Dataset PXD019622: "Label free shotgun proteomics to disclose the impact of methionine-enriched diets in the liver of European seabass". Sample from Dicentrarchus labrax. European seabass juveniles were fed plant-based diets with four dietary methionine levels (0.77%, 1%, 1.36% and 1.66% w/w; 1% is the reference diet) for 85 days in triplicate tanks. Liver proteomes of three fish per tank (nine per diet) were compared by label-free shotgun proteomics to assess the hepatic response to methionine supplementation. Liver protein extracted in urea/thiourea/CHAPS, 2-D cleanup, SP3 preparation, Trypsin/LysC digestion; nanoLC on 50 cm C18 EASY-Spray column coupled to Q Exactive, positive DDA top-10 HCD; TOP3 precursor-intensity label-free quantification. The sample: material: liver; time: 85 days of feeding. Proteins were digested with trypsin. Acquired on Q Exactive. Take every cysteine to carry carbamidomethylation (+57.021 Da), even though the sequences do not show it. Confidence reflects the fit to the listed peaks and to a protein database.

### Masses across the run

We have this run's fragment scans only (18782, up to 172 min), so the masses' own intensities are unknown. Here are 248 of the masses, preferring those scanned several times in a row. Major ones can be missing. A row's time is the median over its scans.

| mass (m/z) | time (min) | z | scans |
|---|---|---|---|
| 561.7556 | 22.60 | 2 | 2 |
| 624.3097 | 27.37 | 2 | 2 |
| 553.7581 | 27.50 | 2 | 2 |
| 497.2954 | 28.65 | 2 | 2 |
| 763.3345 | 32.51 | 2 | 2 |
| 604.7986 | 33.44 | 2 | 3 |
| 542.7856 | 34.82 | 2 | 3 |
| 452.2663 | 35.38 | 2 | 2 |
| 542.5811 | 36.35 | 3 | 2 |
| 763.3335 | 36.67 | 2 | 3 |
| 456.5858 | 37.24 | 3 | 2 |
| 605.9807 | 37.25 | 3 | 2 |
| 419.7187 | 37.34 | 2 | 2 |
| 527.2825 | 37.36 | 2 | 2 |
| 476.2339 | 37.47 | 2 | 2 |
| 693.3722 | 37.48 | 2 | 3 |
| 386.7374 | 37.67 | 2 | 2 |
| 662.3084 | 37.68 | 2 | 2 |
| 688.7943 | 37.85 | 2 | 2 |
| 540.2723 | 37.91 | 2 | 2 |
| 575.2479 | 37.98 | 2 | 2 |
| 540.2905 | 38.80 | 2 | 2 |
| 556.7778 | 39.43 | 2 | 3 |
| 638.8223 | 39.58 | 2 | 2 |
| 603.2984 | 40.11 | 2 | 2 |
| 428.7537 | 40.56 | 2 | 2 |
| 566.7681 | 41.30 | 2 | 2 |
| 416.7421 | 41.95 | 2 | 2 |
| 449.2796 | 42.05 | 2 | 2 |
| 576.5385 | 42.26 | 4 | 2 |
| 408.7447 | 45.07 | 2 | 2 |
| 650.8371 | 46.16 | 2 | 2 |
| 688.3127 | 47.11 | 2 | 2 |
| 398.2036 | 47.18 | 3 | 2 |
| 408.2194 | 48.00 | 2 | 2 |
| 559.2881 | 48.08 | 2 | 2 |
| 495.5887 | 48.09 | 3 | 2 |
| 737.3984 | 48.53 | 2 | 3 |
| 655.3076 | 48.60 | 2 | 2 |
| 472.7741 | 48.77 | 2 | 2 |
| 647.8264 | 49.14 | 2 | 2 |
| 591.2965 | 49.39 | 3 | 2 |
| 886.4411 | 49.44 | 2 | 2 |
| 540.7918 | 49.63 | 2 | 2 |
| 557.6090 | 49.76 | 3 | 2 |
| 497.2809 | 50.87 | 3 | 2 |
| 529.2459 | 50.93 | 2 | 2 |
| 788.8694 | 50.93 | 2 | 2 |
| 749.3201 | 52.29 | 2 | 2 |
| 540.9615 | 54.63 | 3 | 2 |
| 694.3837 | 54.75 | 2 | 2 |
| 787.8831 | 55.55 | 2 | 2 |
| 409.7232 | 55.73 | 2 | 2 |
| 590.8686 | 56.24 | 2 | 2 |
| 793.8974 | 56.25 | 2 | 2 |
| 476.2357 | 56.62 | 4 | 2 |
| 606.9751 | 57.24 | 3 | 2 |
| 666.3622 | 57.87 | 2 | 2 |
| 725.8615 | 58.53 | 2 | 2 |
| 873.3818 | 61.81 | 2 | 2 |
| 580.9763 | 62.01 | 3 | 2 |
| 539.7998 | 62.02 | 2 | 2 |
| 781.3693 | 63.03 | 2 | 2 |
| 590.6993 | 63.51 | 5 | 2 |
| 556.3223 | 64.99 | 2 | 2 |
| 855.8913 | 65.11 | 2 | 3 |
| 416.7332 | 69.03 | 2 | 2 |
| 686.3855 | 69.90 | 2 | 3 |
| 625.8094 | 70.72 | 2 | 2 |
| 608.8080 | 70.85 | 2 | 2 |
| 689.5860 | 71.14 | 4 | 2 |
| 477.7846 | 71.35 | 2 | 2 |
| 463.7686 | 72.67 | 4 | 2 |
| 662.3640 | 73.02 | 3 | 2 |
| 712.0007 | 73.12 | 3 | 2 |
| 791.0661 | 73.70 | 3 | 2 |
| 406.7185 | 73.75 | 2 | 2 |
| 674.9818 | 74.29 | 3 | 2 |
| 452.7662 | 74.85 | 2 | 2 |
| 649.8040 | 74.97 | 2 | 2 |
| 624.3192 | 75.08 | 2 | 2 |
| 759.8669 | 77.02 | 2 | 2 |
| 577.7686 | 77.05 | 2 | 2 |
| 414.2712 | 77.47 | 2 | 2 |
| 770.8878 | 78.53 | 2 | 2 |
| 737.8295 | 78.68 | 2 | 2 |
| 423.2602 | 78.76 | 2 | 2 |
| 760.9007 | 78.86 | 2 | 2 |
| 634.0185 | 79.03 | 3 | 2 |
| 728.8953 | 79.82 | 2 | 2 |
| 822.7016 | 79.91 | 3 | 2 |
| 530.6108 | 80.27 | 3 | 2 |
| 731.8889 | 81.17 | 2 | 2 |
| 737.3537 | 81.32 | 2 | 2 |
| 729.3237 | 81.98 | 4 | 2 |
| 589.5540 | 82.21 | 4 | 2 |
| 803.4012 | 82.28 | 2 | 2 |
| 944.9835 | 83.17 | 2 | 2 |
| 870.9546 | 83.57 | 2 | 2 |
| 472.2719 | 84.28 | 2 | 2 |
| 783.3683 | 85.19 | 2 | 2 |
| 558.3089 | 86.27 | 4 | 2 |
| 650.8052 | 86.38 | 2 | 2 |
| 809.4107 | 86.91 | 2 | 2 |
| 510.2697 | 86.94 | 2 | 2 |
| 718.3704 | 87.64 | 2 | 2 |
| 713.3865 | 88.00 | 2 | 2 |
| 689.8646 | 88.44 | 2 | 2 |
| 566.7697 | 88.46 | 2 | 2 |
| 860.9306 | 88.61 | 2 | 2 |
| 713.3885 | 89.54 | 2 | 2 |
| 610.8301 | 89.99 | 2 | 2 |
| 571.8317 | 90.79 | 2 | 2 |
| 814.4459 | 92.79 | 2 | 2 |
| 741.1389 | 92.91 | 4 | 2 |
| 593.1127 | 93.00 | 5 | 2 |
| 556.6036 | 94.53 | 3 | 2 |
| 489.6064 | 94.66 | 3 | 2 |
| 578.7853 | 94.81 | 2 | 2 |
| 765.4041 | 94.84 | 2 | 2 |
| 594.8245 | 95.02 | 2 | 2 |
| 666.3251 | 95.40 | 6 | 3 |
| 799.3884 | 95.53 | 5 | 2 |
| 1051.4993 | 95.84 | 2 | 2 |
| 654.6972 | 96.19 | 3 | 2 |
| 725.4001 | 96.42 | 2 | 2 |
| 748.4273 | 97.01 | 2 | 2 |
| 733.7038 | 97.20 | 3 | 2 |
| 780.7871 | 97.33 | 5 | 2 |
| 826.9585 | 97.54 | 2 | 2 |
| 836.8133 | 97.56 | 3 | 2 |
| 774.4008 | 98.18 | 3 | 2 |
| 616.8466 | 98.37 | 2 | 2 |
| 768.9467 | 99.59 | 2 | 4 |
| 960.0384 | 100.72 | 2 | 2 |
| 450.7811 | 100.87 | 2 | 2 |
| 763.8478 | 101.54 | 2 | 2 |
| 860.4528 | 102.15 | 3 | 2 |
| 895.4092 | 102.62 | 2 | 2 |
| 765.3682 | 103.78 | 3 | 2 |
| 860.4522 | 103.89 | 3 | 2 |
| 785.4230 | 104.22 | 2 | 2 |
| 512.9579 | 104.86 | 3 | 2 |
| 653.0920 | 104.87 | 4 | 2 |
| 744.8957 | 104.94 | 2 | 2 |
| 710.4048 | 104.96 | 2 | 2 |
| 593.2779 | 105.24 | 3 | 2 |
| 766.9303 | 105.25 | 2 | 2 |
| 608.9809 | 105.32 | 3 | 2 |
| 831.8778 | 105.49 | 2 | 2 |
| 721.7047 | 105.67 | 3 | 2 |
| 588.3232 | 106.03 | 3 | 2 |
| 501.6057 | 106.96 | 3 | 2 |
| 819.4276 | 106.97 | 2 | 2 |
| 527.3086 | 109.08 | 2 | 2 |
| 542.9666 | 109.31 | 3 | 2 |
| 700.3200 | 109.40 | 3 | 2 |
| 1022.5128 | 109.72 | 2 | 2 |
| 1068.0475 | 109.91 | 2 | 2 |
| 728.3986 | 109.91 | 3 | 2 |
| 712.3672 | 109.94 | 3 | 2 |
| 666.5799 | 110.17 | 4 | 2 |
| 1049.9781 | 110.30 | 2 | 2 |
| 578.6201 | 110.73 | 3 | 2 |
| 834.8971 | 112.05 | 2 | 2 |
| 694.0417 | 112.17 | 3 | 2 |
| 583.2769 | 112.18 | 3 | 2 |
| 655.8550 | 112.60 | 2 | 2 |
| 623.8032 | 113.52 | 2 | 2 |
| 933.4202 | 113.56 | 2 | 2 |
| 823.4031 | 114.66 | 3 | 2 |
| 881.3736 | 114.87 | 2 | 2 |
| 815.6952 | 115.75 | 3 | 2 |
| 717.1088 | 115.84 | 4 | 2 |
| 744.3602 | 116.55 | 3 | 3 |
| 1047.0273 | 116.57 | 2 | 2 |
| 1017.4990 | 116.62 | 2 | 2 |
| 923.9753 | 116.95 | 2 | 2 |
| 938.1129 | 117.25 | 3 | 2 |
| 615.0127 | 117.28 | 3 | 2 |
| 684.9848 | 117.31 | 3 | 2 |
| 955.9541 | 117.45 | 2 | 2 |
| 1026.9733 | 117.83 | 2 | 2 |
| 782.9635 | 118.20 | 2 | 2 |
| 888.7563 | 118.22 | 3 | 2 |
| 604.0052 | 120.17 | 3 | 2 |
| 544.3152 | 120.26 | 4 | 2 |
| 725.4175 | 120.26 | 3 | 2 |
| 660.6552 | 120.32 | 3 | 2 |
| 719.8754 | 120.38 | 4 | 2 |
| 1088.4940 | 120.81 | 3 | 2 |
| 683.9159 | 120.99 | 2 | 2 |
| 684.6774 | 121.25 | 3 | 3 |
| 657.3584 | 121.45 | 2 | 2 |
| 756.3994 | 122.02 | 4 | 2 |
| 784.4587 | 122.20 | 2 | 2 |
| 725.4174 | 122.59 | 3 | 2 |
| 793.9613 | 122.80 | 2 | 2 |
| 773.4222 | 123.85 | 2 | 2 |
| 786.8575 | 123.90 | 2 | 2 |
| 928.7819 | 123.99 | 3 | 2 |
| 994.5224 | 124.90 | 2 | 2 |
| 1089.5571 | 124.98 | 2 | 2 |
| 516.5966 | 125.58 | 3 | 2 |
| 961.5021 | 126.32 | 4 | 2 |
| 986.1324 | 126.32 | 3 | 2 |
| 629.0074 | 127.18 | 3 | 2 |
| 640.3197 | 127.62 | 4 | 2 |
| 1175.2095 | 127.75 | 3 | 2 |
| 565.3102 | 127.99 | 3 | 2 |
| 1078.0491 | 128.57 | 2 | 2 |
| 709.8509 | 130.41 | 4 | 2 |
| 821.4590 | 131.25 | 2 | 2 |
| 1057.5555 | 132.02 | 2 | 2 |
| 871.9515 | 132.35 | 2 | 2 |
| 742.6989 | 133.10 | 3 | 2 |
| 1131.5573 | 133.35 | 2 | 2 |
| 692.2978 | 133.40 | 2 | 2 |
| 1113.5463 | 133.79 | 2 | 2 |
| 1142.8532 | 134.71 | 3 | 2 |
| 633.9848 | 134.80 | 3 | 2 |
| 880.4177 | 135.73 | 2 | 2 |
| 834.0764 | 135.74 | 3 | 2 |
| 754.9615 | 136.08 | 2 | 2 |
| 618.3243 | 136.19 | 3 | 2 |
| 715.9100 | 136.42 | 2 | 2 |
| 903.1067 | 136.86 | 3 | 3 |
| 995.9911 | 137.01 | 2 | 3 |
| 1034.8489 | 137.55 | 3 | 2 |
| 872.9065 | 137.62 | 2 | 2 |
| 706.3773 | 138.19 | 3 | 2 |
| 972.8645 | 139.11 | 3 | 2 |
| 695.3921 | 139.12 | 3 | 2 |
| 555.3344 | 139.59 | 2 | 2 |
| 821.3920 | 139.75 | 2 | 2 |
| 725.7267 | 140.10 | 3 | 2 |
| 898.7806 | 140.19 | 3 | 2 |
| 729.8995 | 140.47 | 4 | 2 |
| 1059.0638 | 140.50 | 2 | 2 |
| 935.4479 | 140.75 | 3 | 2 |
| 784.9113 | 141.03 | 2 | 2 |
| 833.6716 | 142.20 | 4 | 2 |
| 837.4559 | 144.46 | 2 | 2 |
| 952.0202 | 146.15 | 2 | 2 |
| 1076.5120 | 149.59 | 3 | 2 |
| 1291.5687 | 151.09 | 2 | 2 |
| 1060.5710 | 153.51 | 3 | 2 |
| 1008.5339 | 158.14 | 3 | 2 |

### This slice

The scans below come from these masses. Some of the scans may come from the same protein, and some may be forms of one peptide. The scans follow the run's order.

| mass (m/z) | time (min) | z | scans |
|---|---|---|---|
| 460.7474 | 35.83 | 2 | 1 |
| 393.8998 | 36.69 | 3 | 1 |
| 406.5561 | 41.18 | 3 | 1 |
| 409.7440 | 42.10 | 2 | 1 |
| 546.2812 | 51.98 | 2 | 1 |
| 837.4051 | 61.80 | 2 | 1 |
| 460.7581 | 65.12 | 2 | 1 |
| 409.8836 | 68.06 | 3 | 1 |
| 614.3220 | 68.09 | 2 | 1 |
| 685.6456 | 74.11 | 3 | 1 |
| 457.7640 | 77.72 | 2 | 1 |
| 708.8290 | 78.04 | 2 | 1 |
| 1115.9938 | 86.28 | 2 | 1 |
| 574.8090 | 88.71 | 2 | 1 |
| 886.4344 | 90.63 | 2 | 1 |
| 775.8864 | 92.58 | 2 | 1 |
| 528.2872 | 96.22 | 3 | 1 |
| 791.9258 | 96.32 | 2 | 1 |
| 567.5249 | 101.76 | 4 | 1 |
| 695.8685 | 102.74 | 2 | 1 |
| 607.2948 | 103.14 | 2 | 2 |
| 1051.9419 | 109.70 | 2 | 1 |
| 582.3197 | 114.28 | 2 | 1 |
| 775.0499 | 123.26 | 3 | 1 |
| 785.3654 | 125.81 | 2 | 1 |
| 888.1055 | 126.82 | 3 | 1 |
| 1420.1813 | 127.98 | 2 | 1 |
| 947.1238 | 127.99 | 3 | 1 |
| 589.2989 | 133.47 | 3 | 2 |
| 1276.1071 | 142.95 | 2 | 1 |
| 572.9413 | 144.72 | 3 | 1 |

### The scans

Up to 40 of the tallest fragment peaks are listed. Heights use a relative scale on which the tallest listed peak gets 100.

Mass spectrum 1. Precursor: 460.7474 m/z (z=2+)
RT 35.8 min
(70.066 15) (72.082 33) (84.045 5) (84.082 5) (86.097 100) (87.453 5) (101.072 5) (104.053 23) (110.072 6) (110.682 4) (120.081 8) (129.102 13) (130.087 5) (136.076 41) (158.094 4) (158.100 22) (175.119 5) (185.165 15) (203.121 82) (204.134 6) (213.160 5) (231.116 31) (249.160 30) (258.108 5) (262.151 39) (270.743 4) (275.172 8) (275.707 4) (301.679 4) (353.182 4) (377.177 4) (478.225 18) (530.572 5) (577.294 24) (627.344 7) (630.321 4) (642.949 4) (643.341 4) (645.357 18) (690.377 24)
Identified fragments: 175.119 y1 +R; 262.151 y2 +S; 377.177 y3 +D; 478.225 y4 +T; 577.294 y5 +V; 690.377 y6 +I; 231.116 b2 +MV; 158.094 y1-NH3; 203.121 a2; 185.165 int. VI-CO; 213.160 int. VI; 72.082 imm(V); 86.097 imm(L/I); 104.053 imm(M)
Candidates, best first:
1. MVIVTDSR	0.99
Source protein: Medium-chain acyl-CoA ligase ACSF2, mitochondrial (LOC127356503, A0A8C4HW17)

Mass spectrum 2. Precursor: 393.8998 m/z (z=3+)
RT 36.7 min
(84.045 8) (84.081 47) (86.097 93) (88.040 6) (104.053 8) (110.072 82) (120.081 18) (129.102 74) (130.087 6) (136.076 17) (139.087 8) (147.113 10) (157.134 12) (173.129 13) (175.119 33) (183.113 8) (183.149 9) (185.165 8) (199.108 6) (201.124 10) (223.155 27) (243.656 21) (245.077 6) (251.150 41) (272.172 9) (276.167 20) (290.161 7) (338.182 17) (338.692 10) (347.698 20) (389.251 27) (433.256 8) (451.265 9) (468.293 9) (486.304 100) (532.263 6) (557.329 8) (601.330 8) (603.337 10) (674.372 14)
Identified fragments: 175.119 y1 +R; 276.167 y2 +T; 389.251 y3 +L; 486.304 y4 +P; 243.656 y4^2; 601.330 y5 +D; 251.150 b2 +HL; 338.182 b3 +S; 451.265 b4 +L; 347.698 b6^2 +KD; 468.293 y4-H2O; 433.256 b4-H2O; 338.692 b6-H2O^2; 223.155 a2; 173.129 int. LS-CO; 183.113 int. LS-H2O; 201.124 int. LS; 84.081 imm(K-NH3); 86.097 imm(L/I); 88.040 imm(D); 110.072 imm(H)
Candidates, best first:
1. HLSLKDPLTR	0.99
Source protein: MHC class II antigen alpha chain (Dila-DAA, Q06KB4)

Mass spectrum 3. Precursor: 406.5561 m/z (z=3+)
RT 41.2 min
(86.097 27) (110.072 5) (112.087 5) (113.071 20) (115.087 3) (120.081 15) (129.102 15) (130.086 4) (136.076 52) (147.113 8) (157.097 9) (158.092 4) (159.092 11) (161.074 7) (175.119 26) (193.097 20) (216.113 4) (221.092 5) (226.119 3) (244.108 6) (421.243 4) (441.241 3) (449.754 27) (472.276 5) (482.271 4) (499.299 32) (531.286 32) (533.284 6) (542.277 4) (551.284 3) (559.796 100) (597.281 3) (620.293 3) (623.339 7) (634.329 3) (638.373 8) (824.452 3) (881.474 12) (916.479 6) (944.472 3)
Identified fragments: 175.119 y1 +R; 499.299 y4 +PQV; 421.243 y6^2 +WR; 449.754 y7^2 +G; 531.286 y8^2 +Y; 559.796 y9^2 +G; 157.097 b2 +VG; 944.472 b8; 158.092 y1-NH3; 482.271 y4-NH3; 638.373 y5-NH3; 824.452 y6-NH3; 881.474 y7-NH3; 441.241 y7-NH3^2; 551.284 y9-NH3^2; 129.102 a2; 916.479 a8; 193.097 int. GY-CO; 216.113 int. GW-CO; 221.092 int. GY; 226.119 int. PQ; 244.108 int. GW; 112.087 imm(R-NH3); 136.076 imm(Y); 159.092 imm(W)
Candidates, best first:
1. VGYGWRPQVR	0.99
Source protein: Medium-chain acyl-CoA ligase ACSF2, mitochondrial (LOC127356503, A0A8C4HW17)

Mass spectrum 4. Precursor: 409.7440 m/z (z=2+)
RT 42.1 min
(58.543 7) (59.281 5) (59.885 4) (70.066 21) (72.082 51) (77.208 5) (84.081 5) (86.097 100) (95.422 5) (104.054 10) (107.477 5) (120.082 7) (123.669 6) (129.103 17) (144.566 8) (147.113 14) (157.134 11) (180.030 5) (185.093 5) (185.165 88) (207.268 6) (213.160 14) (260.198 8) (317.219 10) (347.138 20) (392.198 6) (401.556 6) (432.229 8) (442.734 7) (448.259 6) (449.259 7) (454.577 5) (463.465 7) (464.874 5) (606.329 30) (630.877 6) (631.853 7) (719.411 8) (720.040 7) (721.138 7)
Identified fragments: 147.113 y1 +K; 260.198 y2 +I; 317.219 y3 +G; 448.259 y4 +M; 606.329 y6 +SA; 719.411 y7 +I; 213.160 b2 +VI; 129.103 y1-H2O; 185.165 a2; 347.138 int. SAMG; 72.082 imm(V); 84.081 imm(K-NH3); 86.097 imm(L/I); 104.054 imm(M)
Candidates, best first:
1. VISAMGIK	0.99
Source protein: Medium-chain acyl-CoA ligase ACSF2, mitochondrial (acsf2, A0A8C4DFY0)

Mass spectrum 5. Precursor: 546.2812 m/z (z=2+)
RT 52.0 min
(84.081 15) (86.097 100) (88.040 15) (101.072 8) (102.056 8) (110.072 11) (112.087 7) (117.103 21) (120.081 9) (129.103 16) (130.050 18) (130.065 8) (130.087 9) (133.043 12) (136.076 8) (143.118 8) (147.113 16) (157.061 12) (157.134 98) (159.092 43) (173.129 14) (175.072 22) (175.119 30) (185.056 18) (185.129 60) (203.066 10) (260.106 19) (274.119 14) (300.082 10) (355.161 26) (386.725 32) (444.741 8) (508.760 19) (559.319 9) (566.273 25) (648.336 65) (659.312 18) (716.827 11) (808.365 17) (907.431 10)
Identified fragments: 147.113 y1 +K; 648.336 y5; 808.365 y6 +C; 907.431 y7 +V; 185.129 b2 +AI; 129.103 y1-H2O; 130.087 y1-NH3; 157.134 a2; 260.106 int. VC; 355.161 int. PEQ; 84.081 imm(K-NH3); 86.097 imm(L/I); 101.072 imm(Q); 102.056 imm(E); 120.081 imm(F); 133.043 imm(C(cam))
Candidates, best first:
1. AIVCPEQFK	0.99
Source protein: Medium-chain acyl-CoA ligase ACSF2, mitochondrial (acsf2, A0A8C4DFY0)

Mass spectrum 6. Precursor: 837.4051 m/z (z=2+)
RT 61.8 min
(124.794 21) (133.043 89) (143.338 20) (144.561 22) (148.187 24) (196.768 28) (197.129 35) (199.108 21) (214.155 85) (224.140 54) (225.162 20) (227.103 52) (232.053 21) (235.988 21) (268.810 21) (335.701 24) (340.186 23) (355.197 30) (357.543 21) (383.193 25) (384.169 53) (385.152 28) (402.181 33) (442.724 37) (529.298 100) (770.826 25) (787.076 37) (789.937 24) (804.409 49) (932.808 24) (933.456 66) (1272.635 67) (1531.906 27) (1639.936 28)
Identified fragments: 529.298 y5; 804.409 y8 +SST; 933.456 y9 +E; 1272.635 y12 +PEI; 402.181 b3 +QIC; 224.140 b2-H2O; 384.169 b3-H2O; 385.152 b3-NH3; 214.155 a2; 199.108 int. TP; 227.103 int. PE; 340.186 int. PEI; 383.193 int. PGDI; 133.043 imm(C(cam))
Candidates, best first:
1. QICPEIESSTPGDIK	0.90
Source protein: Medium-chain acyl-CoA ligase ACSF2, mitochondrial (acsf2, A0A8C4DFY0)

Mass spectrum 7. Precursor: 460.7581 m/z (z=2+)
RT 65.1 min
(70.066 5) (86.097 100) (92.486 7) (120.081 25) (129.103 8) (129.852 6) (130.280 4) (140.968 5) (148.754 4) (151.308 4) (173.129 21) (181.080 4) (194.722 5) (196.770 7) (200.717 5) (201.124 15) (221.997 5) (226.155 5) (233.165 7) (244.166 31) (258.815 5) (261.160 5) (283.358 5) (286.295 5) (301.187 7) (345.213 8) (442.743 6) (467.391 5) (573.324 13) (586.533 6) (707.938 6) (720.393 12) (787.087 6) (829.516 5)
Identified fragments: 244.166 y2 +PK; 345.213 y3 +T; 573.324 y5 +ID; 720.393 y6 +F; 201.124 b2 +LS; 129.103 y1-H2O; 226.155 y2-H2O; 173.129 a2; 233.165 int. FI-CO; 261.160 int. FI; 70.066 imm(P); 86.097 imm(L/I); 120.081 imm(F)
Candidates, best first:
1. LSFIDTPK	0.99
Source protein: a variant or close relative of Alpha-2-macroglobulin (LOC127362165, A0A8P4G730)

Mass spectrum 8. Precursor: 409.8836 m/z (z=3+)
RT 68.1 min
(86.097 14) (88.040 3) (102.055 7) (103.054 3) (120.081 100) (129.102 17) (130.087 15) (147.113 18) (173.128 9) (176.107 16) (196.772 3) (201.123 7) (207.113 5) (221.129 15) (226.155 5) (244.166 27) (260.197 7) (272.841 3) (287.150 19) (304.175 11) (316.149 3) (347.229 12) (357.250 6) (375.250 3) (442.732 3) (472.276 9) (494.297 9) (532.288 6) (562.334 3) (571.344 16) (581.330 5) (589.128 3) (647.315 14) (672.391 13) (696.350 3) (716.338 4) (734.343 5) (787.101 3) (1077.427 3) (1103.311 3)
Identified fragments: 147.113 y1 +K; 260.197 y2 +L; 347.229 y3 +S; 494.297 y4 +F; 581.330 y5 +S; 696.350 y6 +D; 304.175 b2 +FR; 532.288 b4 +VE; 647.315 b5 +D; 734.343 b6 +S; 129.102 y1-H2O; 130.087 y1-NH3; 287.150 b2-NH3; 716.338 b6-H2O; 375.250 a3; 173.128 int. SL-CO; 201.123 int. SL; 86.097 imm(L/I); 88.040 imm(D); 102.055 imm(E); 120.081 imm(F)
Candidates, best first:
1. FRVEDSFSLK	0.99
Source protein: Antithrombin-III (serpinc1, A0A8P4GC31)

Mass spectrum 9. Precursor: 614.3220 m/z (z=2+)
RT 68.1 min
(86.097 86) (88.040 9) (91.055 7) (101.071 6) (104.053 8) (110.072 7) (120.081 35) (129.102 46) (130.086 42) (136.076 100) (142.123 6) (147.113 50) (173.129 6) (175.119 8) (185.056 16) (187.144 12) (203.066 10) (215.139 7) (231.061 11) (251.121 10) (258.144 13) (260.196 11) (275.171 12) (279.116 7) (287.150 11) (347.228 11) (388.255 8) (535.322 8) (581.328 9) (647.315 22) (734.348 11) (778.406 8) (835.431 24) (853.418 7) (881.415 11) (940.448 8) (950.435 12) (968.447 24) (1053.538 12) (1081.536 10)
Same neutral mass as scan 8, in a different charge state and at about the same time. The peaks in common include scan 8's b5, b6, y1, y2, y3 and y5.
Identified fragments: 147.113 y1 +K; 260.196 y2 +L; 347.228 y3 +S; 581.328 y5 +SF; 647.315 b5; 734.348 b6 +S; 881.415 b7 +F; 968.447 b8 +S; 1081.536 b9 +L; 129.102 y1-H2O; 130.086 y1-NH3; 287.150 b2-NH3; 950.435 b8-H2O; 853.418 a7; 940.448 a8; 1053.538 a9; 185.056 int. DS-H2O; 203.066 int. DS; 86.097 imm(L/I); 88.040 imm(D); 120.081 imm(F)
Candidates, best first:
1. FRVEDSFSLK	0.99
Source protein: Antithrombin-III (serpinc1, A0A8P4GC31)

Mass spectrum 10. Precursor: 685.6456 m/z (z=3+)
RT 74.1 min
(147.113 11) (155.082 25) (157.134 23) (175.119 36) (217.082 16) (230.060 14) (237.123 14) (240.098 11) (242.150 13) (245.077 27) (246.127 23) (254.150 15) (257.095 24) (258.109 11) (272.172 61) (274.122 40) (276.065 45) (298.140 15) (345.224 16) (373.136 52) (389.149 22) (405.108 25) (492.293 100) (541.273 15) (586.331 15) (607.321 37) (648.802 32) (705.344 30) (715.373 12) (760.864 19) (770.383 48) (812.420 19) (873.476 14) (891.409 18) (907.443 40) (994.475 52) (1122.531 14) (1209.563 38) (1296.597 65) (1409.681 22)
Identified fragments: none made
Candidates, best first: no confident match

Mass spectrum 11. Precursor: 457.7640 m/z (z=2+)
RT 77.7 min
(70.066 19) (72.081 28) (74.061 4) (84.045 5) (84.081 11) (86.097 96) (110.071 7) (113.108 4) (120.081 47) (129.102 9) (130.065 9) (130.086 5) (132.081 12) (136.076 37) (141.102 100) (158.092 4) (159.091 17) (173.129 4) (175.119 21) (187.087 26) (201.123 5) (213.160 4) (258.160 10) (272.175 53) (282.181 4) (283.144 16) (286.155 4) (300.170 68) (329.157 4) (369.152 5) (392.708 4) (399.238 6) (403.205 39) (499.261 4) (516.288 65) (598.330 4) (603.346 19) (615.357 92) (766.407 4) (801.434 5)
Identified fragments: 175.119 y1 +R; 403.205 y4 +GNG; 516.288 y5 +L; 615.357 y6 +V; 801.434 y7 +W; 300.170 b2 +LW; 399.238 b3 +V; 158.092 y1-NH3; 329.157 y3-NH3; 499.261 y5-NH3; 598.330 y6-NH3; 392.708 y7-NH3^2; 272.175 a2; 213.160 int. VL; 258.160 int. WV-CO; 286.155 int. WV; 72.081 imm(V); 86.097 imm(L/I); 159.091 imm(W)
Candidates, best first:
1. LWVLGNGR	0.99
Source protein: Hydroxysteroid (17-beta) dehydrogenase 12b (hsd17b12b, A0A8C4IB38)

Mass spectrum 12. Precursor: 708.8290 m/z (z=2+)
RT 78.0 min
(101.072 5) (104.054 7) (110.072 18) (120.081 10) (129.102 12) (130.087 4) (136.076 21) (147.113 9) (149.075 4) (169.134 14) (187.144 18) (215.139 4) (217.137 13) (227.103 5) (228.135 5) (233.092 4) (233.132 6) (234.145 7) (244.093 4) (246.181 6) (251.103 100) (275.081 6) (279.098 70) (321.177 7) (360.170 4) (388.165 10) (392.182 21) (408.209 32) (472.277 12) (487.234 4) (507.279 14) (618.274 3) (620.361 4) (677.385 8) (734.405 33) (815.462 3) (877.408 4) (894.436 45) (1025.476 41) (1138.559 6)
Identified fragments: 147.113 y1 +K; 234.145 y2 +S; 321.177 y3 +S; 408.209 y4 +S; 507.279 y5 +V; 620.361 y6 +L; 677.385 y7 +G; 734.405 y8 +G; 894.436 y9 +C; 1025.476 y10 +M; 1138.559 y11 +I; 279.098 b2 +DY; 392.182 b3 +I; 129.102 y1-H2O; 130.087 y1-NH3; 877.408 y9-NH3; 251.103 a2; 228.135 int. GGL; 275.081 int. CGG; 388.165 int. CGGL; 104.054 imm(M); 136.076 imm(Y)
Candidates, best first:
1. DYIMCGGLVSSSK	0.99
Source protein: Acyltransferase (mogat3a, A0A8P4KJZ7)

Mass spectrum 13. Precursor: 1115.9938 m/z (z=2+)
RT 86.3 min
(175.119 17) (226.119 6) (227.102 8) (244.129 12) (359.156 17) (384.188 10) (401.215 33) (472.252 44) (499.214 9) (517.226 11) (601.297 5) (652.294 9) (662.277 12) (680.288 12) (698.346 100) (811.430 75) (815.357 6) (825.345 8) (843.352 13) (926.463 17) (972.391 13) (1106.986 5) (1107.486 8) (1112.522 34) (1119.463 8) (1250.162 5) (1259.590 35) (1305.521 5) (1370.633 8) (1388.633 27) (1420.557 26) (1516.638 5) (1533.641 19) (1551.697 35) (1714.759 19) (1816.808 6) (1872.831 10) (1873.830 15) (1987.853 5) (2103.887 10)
Identified fragments: 175.119 y1 +R; 401.215 y3 +PE; 472.252 y4 +A; 601.297 y5 +E; 698.346 y6 +P; 811.430 y7 +I; 926.463 y8 +D; 1112.522 y10 +GE; 1259.590 y11 +F; 1388.633 y12 +E; 1551.697 y13 +Y; 1714.759 y14 +Y; 1872.831 y16 +GT; 1987.853 y17 +D; 244.129 b2 +KD; 359.156 b3 +D; 517.226 b5 +GT; 680.288 b6 +Y; 843.352 b7 +Y; 972.391 b8 +E; 1119.463 b9 +F; 1305.521 b11 +GE; 1420.557 b12 +D; 1533.641 b13 +I; 384.188 y3-NH3; 1370.633 y12-H2O; 226.119 b2-H2O; 227.102 b2-NH3; 499.214 b5-H2O; 662.277 b6-H2O; 825.345 b7-H2O; 652.294 a6; 815.357 a7; 1106.986 prec-H2O^2; 1107.486 prec-NH3^2; 1873.830 y16 13C
Candidates, best first:
1. KDDGTYYEFGEDIPEAPER	0.99
Source protein: Asparagine--tRNA ligase, cytoplasmic (nars1, A0A8P4FX03)

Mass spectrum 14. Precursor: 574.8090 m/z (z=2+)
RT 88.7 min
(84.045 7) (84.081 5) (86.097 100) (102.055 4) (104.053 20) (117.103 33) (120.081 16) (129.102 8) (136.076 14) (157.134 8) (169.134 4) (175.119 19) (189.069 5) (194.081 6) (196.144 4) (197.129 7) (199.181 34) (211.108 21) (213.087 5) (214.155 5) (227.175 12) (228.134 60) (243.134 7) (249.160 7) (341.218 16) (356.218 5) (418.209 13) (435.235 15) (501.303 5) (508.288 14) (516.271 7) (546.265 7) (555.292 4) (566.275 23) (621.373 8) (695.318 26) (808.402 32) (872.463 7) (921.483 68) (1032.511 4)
Identified fragments: 175.119 y1 +R; 435.235 y3 +PY; 566.275 y4 +M; 695.318 y5 +E; 808.402 y6 +L; 921.483 y7 +L; 228.134 b2 +VQ; 341.218 b3 +L; 418.209 y3-NH3; 1032.511 y8-NH3; 516.271 y8-H2O^2; 211.108 b2-NH3; 199.181 int. LL-CO; 227.175 int. LL; 243.134 int. LE; 356.218 int. LLE; 84.045 imm(E-H2O); 86.097 imm(L/I); 102.055 imm(E); 104.053 imm(M); 136.076 imm(Y)
Candidates, best first:
1. VQLLEMPYR	0.99
Source protein: Antithrombin-III (serpinc1, A0A8P4GC31)

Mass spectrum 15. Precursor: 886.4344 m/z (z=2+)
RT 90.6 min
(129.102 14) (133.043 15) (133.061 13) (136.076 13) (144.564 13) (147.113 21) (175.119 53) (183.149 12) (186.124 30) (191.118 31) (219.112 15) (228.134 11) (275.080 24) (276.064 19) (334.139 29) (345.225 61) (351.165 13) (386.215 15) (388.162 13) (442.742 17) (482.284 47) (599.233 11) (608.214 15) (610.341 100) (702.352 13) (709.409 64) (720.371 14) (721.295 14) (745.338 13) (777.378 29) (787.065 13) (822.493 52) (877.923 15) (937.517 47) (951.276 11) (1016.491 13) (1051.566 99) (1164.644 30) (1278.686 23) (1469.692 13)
Identified fragments: 175.119 y1 +R; 345.225 y3 +GL; 482.284 y4 +H; 610.341 y5 +Q; 709.409 y6 +V; 822.493 y7 +L; 937.517 y8 +D; 1051.566 y9 +N; 1164.644 y10 +L; 1278.686 y11 +N; 777.378 y13^2 +DC; 219.112 b2 +FA; 334.139 b3 +D; 608.214 b5 +CN; 721.295 b6 +L; 191.118 a2; 877.923 prec-NH3^2; 228.134 int. NL; 275.080 int. CN; 276.064 int. DC; 388.162 int. CNL; 133.043 imm(C(cam))
Candidates, best first:
1. FADCNLNDLVQHGLR	0.99
Source protein: Proteasome subunit alpha type (psma1, A0A8C4F3R5)

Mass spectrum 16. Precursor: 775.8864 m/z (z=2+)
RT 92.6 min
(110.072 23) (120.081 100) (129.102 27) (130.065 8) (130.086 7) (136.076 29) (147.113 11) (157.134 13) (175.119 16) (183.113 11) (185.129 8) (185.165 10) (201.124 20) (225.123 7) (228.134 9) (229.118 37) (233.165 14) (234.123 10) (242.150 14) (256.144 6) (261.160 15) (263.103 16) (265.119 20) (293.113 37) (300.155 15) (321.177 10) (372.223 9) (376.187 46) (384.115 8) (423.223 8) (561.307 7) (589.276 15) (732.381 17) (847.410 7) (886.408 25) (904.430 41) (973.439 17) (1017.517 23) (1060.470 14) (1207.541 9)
Identified fragments: 175.119 y1 +R; 732.381 y6; 847.410 y7 +D; 904.430 y8 +G; 1017.517 y9 +L; 293.113 b2 +YE; 265.119 a2; 136.076 imm(Y)
Candidates, best first:
1. YELQLGDMAQQVR	0.99
Source protein: Nucleoprotein TPR (tprb, A0A8C4IXG9)

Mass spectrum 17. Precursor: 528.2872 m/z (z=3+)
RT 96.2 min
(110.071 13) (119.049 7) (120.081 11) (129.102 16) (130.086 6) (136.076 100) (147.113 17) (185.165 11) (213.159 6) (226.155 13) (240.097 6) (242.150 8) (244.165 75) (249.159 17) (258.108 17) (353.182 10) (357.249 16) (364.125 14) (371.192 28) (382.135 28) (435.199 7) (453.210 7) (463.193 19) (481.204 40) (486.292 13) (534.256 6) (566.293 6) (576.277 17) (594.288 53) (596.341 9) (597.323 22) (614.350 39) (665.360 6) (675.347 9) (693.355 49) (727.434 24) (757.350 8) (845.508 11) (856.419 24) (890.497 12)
Identified fragments: 147.113 y1 +K; 244.165 y2 +P; 357.249 y3 +L; 486.292 y4 +E; 614.350 y5 +Q; 727.434 y6 +I; 890.497 y7 +Y; 382.135 b3 +EDH; 481.204 b4 +V; 594.288 b5 +L; 693.355 b6 +V; 856.419 b7 +Y; 129.102 y1-H2O; 130.086 y1-NH3; 226.155 y2-H2O; 596.341 y5-H2O; 597.323 y5-NH3; 364.125 b3-H2O; 463.193 b4-H2O; 576.277 b5-H2O; 675.347 b6-H2O; 453.210 a4; 566.293 a5; 665.360 a6; 185.165 int. VL-CO; 213.159 int. VL; 240.097 int. QE-H2O; 242.150 int. IQ; 258.108 int. QE; 353.182 int. IQE-H2O; 371.192 int. IQE; 534.256 int. YIQE; 110.071 imm(H); 136.076 imm(Y)
Candidates, best first:
1. EDHVLVYIQELPK	0.99
Source protein: Alpha-2-macroglobulin (LOC127362165, A0A8P4G730)

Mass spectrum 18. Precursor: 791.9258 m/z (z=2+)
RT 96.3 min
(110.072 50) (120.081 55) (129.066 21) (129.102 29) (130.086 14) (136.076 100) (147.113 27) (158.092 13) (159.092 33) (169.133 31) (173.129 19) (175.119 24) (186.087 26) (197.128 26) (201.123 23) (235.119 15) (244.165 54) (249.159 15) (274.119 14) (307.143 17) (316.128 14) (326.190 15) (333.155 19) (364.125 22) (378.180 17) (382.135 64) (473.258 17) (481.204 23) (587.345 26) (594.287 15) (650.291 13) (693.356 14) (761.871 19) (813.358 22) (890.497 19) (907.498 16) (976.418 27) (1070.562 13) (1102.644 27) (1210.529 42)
Same neutral mass as scan 17, in a different charge state and at about the same time. Shared peaks include scan 17's b3, b4, b5, b6, y1, y2 and y7.
Identified fragments: 147.113 y1 +K; 244.165 y2 +P; 890.497 y7; 1102.644 y9 +LV; 382.135 b3 +EDH; 481.204 b4 +V; 594.287 b5 +L; 693.356 b6 +V; 129.102 y1-H2O; 130.086 y1-NH3; 364.125 b3-H2O; 110.072 imm(H); 136.076 imm(Y)
Candidates, best first:
1. EDHVLVYIQELPK	0.99
Source protein: Alpha-2-macroglobulin (LOC127362165, A0A8P4G730)

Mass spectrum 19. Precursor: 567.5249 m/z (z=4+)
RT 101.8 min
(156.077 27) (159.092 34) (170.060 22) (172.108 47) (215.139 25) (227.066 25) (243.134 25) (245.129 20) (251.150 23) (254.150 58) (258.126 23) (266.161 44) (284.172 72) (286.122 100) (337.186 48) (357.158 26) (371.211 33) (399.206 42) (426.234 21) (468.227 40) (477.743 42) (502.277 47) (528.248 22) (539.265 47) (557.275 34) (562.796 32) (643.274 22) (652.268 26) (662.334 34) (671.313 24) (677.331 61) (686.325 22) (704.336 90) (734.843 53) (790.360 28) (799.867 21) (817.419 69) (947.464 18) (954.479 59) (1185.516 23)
Identified fragments: 284.172 y2 +HK; 502.277 y4 +AF; 704.336 y6 +SD; 817.419 y7 +I; 954.479 y8 +H; 477.743 y8^2; 562.796 y10^2 +GL; 677.331 y13^2 +GGD; 734.843 y14^2 +D; 426.234 b5; 557.275 b6 +M; 266.161 y2-H2O; 686.325 y6-H2O; 790.360 y15-H2O^2; 254.150 b3-H2O; 539.265 b6-H2O; 215.139 int. LE-CO; 243.134 int. LE; 251.150 int. LH; 286.122 int. PGM; 399.206 int. LPGM; 528.248 int. PGMLE; 643.274 int. PGMLED
Candidates, best first:
1. ASLPGMLEDGGDGLHISDAFHK	0.90
Source protein: Antithrombin-III (serpinc1, A0A8P4GC31)

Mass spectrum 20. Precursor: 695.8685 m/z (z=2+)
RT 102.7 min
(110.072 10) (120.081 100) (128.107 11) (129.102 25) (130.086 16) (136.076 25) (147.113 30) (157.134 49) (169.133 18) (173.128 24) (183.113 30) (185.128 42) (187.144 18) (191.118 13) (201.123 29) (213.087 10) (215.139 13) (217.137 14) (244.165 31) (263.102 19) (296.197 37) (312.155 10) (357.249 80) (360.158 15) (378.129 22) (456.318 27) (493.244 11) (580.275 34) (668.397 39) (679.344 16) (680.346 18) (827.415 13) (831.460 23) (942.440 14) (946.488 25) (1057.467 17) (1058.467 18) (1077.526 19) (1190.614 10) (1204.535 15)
Identified fragments: 147.113 y1 +K; 357.249 y3 +PL; 456.318 y4 +V; 668.397 y6 +PD; 831.460 y7 +Y; 946.488 y8 +D; 1077.526 y9 +M; 1190.614 y10 +L; 201.123 b2 +VT; 129.102 y1-H2O; 130.086 y1-NH3; 183.113 b2-H2O; 296.197 b3-H2O; 173.128 a2; 187.144 int. TL-CO; 213.087 int. PD; 215.139 int. TL; 312.155 int. PDV; 360.158 int. LMD; 136.076 imm(Y)
Candidates, best first:
1. VTLMDYPDVPLK	0.99
Source protein: Alpha-L-fucosidase (LOC127357701, A0A8P4KK27)

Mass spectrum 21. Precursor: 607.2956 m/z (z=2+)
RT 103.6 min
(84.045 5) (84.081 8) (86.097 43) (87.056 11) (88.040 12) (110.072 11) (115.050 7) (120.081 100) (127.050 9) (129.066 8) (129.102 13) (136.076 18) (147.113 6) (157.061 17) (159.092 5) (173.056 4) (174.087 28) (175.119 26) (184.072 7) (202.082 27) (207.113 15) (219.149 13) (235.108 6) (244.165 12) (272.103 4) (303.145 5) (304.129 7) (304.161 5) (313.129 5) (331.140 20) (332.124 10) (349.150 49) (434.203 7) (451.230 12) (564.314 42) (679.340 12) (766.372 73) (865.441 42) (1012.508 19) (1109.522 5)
Identified fragments: 175.119 y1 +R; 304.161 y2 +E; 451.230 y3 +F; 564.314 y4 +I; 679.340 y5 +D; 766.372 y6 +S; 865.441 y7 +V; 1012.508 y8 +F; 202.082 b2 +NS; 349.150 b3 +F; 434.203 y3-NH3; 184.072 b2-H2O; 331.140 b3-H2O; 332.124 b3-NH3; 87.056 a1; 174.087 a2; 207.113 int. SF-CO; 235.108 int. SF; 84.045 imm(E-H2O); 86.097 imm(L/I); 88.040 imm(D); 120.081 imm(F)
Candidates, best first:
1. NSFVSDIFER	0.99
Source protein: Histone H2B (A0A8P4GPI9)

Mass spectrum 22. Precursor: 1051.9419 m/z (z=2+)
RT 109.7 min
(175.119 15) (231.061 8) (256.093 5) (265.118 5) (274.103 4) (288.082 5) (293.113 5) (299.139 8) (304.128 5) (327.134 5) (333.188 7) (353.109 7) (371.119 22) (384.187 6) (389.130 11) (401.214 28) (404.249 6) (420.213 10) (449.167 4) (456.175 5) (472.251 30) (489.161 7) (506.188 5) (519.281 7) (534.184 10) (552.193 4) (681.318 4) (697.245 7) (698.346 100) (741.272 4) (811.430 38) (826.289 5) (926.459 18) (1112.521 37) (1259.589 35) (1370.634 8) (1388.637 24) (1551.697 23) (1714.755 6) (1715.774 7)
Against scan 13, this peptide measures about 128.10 Da lighter. Shared peaks include scan 13's y6, y7, y8, y10, y11, y12, y13 and y14. Moved by the same mass: scan 13's b5 to 389.130 (b4 here), b6 to 552.193 (b5 here).
Identified fragments: 175.119 y1 +R; 401.214 y3 +PE; 472.251 y4 +A; 698.346 y6 +PE; 811.430 y7 +I; 926.459 y8 +D; 1112.521 y10 +GE; 1259.589 y11 +F; 1388.637 y12 +E; 1551.697 y13 +Y; 1714.755 y14 +Y; 231.061 b2 +DD; 288.082 b3 +G; 389.130 b4 +T; 552.193 b5 +Y; 384.187 y3-NH3; 681.318 y6-NH3; 371.119 b4-H2O; 534.184 b5-H2O; 697.245 b6-H2O; 826.289 b7-H2O; 256.093 int. DGT-H2O; 265.118 int. TY; 274.103 int. DGT; 293.113 int. YE; 299.139 int. YY-CO; 327.134 int. YY; 449.167 int. FGED; 456.175 int. YYE
Candidates, best first:
1. DDGTYYEFGEDIPEAPER	0.99
Source protein: Asparagine--tRNA ligase, cytoplasmic (nars1, A0A8P4FX03)

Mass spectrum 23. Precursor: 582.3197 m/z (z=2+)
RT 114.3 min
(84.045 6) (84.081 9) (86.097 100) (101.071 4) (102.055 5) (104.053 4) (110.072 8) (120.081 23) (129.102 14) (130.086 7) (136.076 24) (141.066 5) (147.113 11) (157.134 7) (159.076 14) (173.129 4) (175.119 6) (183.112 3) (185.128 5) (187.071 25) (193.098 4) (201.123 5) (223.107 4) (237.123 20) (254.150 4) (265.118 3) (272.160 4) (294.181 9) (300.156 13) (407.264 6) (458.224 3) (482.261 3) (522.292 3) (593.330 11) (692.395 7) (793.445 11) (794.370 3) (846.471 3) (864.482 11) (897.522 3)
Identified fragments: 147.113 y1 +K; 294.181 y2 +F; 407.264 y3 +L; 522.292 y4 +D; 593.330 y5 +A; 692.395 y6 +V; 793.445 y7 +T; 864.482 y8 +A; 187.071 b2 +GE; 300.156 b3 +I; 129.102 y1-H2O; 130.086 y1-NH3; 846.471 y8-H2O; 159.076 a2; 272.160 a3; 157.134 int. IA-CO; 173.129 int. TV-CO; 183.112 int. TV-H2O; 185.128 int. IA; 201.123 int. TV; 84.045 imm(E-H2O); 84.081 imm(K-NH3); 86.097 imm(L/I); 102.055 imm(E); 120.081 imm(F)
Candidates, best first:
1. GEIATVADLFK	0.99
Source protein: Aconitate hydratase, mitochondrial (LOC127356333, A0A8C4EGM9)

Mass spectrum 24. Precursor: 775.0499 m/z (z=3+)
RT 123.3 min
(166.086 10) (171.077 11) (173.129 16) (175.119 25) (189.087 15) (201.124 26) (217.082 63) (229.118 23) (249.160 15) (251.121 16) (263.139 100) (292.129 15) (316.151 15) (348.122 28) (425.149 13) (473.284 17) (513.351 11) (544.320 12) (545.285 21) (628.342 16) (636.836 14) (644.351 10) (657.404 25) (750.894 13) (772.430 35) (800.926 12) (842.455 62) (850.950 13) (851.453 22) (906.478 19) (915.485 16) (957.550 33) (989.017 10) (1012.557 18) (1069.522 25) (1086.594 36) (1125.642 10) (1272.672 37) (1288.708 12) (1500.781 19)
Identified fragments: 175.119 y1 +R; 473.284 y4 +AVQ; 544.320 y5 +A; 657.404 y6 +L; 772.430 y7 +D; 957.550 y9 +GK; 1086.594 y10 +E; 1272.672 y11 +W; 636.836 y11^2; 1500.781 y13 +DL; 750.894 y13^2; 850.950 y15^2 +TV; 217.082 b2 +TD; 348.122 b3 +M; 189.087 a2; 173.129 int. TV-CO; 201.124 int. TV; 229.118 int. DL; 316.151 int. TVD; 851.453 y15^2 13C
Candidates, best first:
1. TDMFQTVDLWEGKDLAAVQR	0.99
Source protein: Transgelin (tagln, A0A8P4GMC9)

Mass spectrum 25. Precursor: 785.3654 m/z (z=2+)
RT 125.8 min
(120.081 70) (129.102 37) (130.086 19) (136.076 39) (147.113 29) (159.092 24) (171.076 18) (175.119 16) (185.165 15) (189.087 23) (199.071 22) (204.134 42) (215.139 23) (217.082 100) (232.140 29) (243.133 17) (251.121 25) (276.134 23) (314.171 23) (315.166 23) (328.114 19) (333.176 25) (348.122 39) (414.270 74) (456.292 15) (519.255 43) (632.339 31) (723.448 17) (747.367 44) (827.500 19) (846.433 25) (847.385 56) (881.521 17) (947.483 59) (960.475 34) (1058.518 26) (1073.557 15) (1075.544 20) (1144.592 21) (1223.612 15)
Relative to scan 24, this peptide measures about 753.41 Da lighter. Recurring here: that scan's b2 and b3. Shifted by that mass: that scan's y9 to 204.134 (y2 here), y10 to 333.176 (y3 here), y11 to 519.255 (y4 here), y13 to 747.367 (y6 here).
Identified fragments: 147.113 y1 +K; 204.134 y2 +G; 333.176 y3 +E; 519.255 y4 +W; 632.339 y5 +L; 747.367 y6 +D; 846.433 y7 +V; 947.483 y8 +T; 1075.544 y9 +Q; 217.082 b2 +TD; 348.122 b3 +M; 129.102 y1-H2O; 130.086 y1-NH3; 315.166 y3-H2O; 1058.518 y9-NH3; 199.071 b2-H2O; 189.087 a2; 276.134 int. FQ; 120.081 imm(F); 159.092 imm(W)
Candidates, best first:
1. TDMFQTVDLWEGK	0.99
Source protein: Transgelin (tagln, A0A8P4GMC9)

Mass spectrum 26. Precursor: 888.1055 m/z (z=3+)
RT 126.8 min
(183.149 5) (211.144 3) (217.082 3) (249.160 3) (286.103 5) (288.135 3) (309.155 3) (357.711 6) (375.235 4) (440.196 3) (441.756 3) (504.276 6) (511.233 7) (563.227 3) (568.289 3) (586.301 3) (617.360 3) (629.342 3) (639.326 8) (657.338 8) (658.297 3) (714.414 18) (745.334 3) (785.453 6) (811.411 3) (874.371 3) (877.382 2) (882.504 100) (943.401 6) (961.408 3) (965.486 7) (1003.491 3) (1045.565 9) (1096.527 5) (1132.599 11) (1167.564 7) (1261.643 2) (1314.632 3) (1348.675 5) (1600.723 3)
Identified fragments: 375.235 y3 +TVR; 504.276 y4 +E; 617.360 y5 +I; 714.414 y6 +P; 357.711 y6^2; 785.453 y7 +A; 882.504 y8 +P; 441.756 y8^2; 1045.565 y9 +Y; 1132.599 y10 +S; 1261.643 y11 +E; 1003.491 y19^2; 288.135 b3 +MGV; 586.301 b7; 657.338 b8 +A; 811.411 b10 +PG; 965.486 b12 +PG; 568.289 b7-H2O; 639.326 b8-H2O; 629.342 a8; 183.149 int. PI-CO; 211.144 int. PI; 217.082 int. ES; 309.155 int. PGPG
Candidates, best first:
1. MGVGLGAAPGPGM(+15.99)AFAESYPAPIETVR	0.98
Source protein: Alpha-2-macroglobulin (LOC127362165, A0A8P4G730)

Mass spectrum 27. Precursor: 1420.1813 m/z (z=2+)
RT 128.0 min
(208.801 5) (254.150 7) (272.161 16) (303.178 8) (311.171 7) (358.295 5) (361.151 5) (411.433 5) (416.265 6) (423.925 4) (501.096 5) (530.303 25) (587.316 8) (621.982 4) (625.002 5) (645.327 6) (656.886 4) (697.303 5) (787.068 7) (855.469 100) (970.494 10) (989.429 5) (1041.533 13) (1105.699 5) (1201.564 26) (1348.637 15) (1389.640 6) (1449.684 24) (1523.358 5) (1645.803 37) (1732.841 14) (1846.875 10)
Identified fragments: 303.178 y2 +QR; 416.265 y3 +I; 530.303 y4 +N; 645.327 y5 +D; 855.469 y7 +PL; 970.494 y8 +D; 1041.533 y9 +A; 1201.564 y10 +C; 1348.637 y11 +F; 1449.684 y12 +T; 1645.803 y14 +PV; 1732.841 y15 +S; 1846.875 y16 +N; 272.161 b3 +GIT; 254.150 b3-H2O; 587.316 b6-H2O
Candidates, best first:
1. GITIGYGTTENSPVTFCADPLDNIQR	0.99
Source protein: Medium-chain acyl-CoA ligase ACSF2, mitochondrial (acsf2, A0A8C4DFY0)

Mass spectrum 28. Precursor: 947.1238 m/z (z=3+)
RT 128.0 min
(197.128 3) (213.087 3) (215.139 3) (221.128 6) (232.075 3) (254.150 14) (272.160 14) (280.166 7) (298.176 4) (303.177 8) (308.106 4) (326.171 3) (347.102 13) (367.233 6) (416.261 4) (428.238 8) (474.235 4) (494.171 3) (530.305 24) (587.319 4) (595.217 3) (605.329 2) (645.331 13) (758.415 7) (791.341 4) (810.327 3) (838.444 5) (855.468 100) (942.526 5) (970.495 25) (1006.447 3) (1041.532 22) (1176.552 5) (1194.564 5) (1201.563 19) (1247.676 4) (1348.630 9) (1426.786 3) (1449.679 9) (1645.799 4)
Same neutral mass as scan 27, in a different charge state and at about the same time. Recurring here: that scan's y5, y7, y8, y9, y10, y11, y12 and y14.
Identified fragments: 303.177 y2 +QR; 416.261 y3 +I; 530.305 y4 +N; 645.331 y5 +D; 758.415 y6 +L; 855.468 y7 +P; 428.238 y7^2; 970.495 y8 +D; 1041.532 y9 +A; 1201.563 y10 +C; 1348.630 y11 +F; 1449.679 y12 +T; 1645.799 y14 +PV; 272.160 b3 +GIT; 605.329 b6 +IGY; 1194.564 b12; 838.444 y7-NH3; 254.150 b3-H2O; 367.233 b4-H2O; 587.319 b6-H2O; 1176.552 b12-H2O; 197.128 int. PV; 213.087 int. DP; 215.139 int. IT; 232.075 int. CA; 280.166 int. PVT-H2O; 298.176 int. PVT; 308.106 int. FC; 326.171 int. DPL; 347.102 int. CAD; 494.171 int. FCAD
Candidates, best first:
1. GITIGYGTTENSPVTFCADPLDNIQR	0.99
Source protein: Medium-chain acyl-CoA ligase ACSF2, mitochondrial (acsf2, A0A8C4DFY0)

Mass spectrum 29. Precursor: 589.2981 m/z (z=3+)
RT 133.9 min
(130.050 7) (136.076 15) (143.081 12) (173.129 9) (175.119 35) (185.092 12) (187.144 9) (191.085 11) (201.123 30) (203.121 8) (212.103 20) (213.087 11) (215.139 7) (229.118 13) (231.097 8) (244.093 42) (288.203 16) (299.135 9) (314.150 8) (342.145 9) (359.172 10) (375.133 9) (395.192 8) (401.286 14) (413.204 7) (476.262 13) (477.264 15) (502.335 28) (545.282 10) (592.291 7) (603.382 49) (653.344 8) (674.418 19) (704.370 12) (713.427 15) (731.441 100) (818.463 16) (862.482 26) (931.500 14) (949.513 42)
Identified fragments: none made
Candidates, best first: unassigned

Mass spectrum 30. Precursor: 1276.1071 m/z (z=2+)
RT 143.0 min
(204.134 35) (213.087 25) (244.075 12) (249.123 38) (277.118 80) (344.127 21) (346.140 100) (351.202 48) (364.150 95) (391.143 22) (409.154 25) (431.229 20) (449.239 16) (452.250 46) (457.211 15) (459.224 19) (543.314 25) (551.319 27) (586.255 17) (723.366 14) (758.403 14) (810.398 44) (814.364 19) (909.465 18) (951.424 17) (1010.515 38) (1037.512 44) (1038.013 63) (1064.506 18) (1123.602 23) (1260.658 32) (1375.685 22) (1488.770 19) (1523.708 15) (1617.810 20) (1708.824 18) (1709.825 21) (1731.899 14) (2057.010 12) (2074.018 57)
Identified fragments: 543.314 y5; 758.403 y7 +SQ; 1708.824 y15; 409.154 b3 +CTF; 244.075 b2-H2O; 391.143 b3-H2O; 1709.825 y15 13C
Candidates, best first:
1. CTFIYGTPTMYVDMISQPDLAK	0.60
Source protein: Medium-chain acyl-CoA ligase ACSF2, mitochondrial (acsf2, A0A8C4DFY0), if the peptide is right
Probable second peptide in the scan: FESIPDMLELDHLTVSGDVTFGK (2+, m/z 1275.63): 204.134 y2; 277.118 b2; 351.202 y3; 364.150 b3; 452.250 y4; 551.319 y5; 723.366 y7; 810.398 y8; 909.465 y9; 1010.515 y10; 1123.602 y11; 1260.658 y12; 1375.685 y13; 1488.770 y14; 1617.810 y15; 2074.018 y19

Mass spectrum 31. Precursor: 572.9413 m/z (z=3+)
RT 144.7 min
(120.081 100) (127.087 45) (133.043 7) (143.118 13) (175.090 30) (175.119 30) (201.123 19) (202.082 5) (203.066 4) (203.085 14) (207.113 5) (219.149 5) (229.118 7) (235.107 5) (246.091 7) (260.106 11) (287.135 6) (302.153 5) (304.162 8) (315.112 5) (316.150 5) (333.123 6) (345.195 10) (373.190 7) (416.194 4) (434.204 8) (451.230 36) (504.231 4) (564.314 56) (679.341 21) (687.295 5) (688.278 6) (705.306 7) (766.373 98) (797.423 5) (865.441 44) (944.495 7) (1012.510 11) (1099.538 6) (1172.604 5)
Against scan 21, the neutral mass is about 503.23 Da heavier. Shared peaks include that scan's y1, y2, y3, y4, y5, y6, y7 and y8. Moved by the same mass: scan 21's b2 to 705.306 (b7 here).
Identified fragments: 175.119 y1 +R; 304.162 y2 +E; 451.230 y3 +F; 564.314 y4 +I; 679.341 y5 +D; 766.373 y6 +S; 865.441 y7 +V; 1012.510 y8 +F; 1099.538 y9 +S; 203.085 b2 +AM; 260.106 b3 +G; 373.190 b4 +I; 504.231 b5 +M; 705.306 b7 +NS; 287.135 y2-NH3; 434.204 y3-NH3; 687.295 b7-H2O; 688.278 b7-NH3; 175.090 a2; 345.195 a4; 201.123 int. DI-CO; 202.082 int. NS; 203.066 int. SD; 207.113 int. SF-CO; 229.118 int. DI; 235.107 int. SF; 246.091 int. MN; 302.153 int. MGI; 315.112 int. MNS-H2O; 316.150 int. SDI; 333.123 int. MNS; 416.194 int. GIMN; 120.081 imm(F)
Candidates, best first:
1. AMGIMNSFVSDIFER	0.99
Source protein: Histone H2B (A0A8P4GPI9)

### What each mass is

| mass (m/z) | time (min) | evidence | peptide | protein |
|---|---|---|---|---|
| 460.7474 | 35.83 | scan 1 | MVIVTDSR | Medium-chain acyl-CoA ligase ACSF2, mitochondrial (A0A8C4HW17) |
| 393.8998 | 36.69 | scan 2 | HLSLKDPLTR | Dila-DAA |
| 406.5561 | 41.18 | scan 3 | VGYGWRPQVR | Medium-chain acyl-CoA ligase ACSF2, mitochondrial (A0A8C4HW17) |
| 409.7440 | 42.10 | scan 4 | VISAMGIK | acsf2 |
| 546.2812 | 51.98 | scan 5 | AIVCPEQFK | acsf2 |
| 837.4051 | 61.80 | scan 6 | QICPEIESSTPGDIK | acsf2 |
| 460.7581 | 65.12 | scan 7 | LSFIDTPK | a variant or close relative of Alpha-2-macroglobulin (A0A8P4G730) |
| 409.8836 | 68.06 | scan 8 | FRVEDSFSLK | serpinc1 |
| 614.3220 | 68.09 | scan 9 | FRVEDSFSLK | serpinc1 |
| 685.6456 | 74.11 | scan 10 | not assigned | - |
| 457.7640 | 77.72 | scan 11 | LWVLGNGR | hsd17b12b |
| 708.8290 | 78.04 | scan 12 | DYIMCGGLVSSSK | mogat3a |
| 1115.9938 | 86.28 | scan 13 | KDDGTYYEFGEDIPEAPER | nars1 |
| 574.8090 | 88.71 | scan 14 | VQLLEMPYR | serpinc1 |
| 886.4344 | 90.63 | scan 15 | FADCNLNDLVQHGLR | psma1 |
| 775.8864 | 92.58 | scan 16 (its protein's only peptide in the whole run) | YELQLGDMAQQVR | tprb (rests on one peptide) |
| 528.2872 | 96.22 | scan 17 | EDHVLVYIQELPK | Alpha-2-macroglobulin (A0A8P4G730) |
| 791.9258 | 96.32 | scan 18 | EDHVLVYIQELPK | Alpha-2-macroglobulin (A0A8P4G730) |
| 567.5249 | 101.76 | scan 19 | ASLPGMLEDGGDGLHISDAFHK | serpinc1 |
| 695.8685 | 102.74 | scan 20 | VTLMDYPDVPLK | Alpha-L-fucosidase (A0A8P4KK27) |
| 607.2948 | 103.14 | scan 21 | NSFVSDIFER | Histone H2B (A0A8P4GPI9) |
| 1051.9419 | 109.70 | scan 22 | DDGTYYEFGEDIPEAPER | nars1 |
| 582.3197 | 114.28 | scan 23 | GEIATVADLFK | Aconitate hydratase, mitochondrial (A0A8C4EGM9) |
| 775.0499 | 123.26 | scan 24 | TDMFQTVDLWEGKDLAAVQR | tagln |
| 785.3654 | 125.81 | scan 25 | TDMFQTVDLWEGK | tagln |
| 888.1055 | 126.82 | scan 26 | MGVGLGAAPGPGM(+15.99)AFAESYPAPIETVR | Alpha-2-macroglobulin (A0A8P4G730) |
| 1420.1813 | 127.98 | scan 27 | GITIGYGTTENSPVTFCADPLDNIQR | acsf2 |
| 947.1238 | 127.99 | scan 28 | GITIGYGTTENSPVTFCADPLDNIQR | acsf2 |
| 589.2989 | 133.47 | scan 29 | not assigned | - |
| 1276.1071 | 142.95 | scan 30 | CTFIYGTPTMYVDMISQPDLAK (uncertain) | acsf2, if the peptide is right |
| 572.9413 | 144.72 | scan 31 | AMGIMNSFVSDIFER | Histone H2B (A0A8P4GPI9) |

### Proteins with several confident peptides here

- Scans 1 and 3: 2 peptides of Medium-chain acyl-CoA ligase ACSF2, mitochondrial (LOC127356503, A0A8C4HW17). These scans cover residues 207-214 and 282-291 of its 604 residues.
- Scans 4, 5, 6, 27 and 28: 4 peptides of Medium-chain acyl-CoA ligase ACSF2, mitochondrial (acsf2, A0A8C4DFY0). These scans cover residues 142-150, 160-174 and 360-393 of its 573 residues. Scan 30 may belong here too.
- Scans 7, 17, 18 and 26: 3 peptides of Alpha-2-macroglobulin (LOC127362165, A0A8P4G730) or of its close relatives.
- Scans 8, 9, 14 and 19: 3 peptides of Antithrombin-III (serpinc1, A0A8P4GC31). These scans cover residues 288-296, 344-353 and 370-391 of its 453 residues.
- Scans 13 and 22: 2 peptides of Asparagine--tRNA ligase, cytoplasmic (nars1, A0A8P4FX03). These scans cover residues 418-436 of its 559 residues.
- Scans 21 and 31: 2 peptides of Histone H2B (A0A8P4GPI9). These scans cover residues 84-98 of its 246 residues.
- Scans 24 and 25: 2 peptides of Transgelin (tagln, A0A8P4GMC9). These scans cover residues 201-220 of its 291 residues.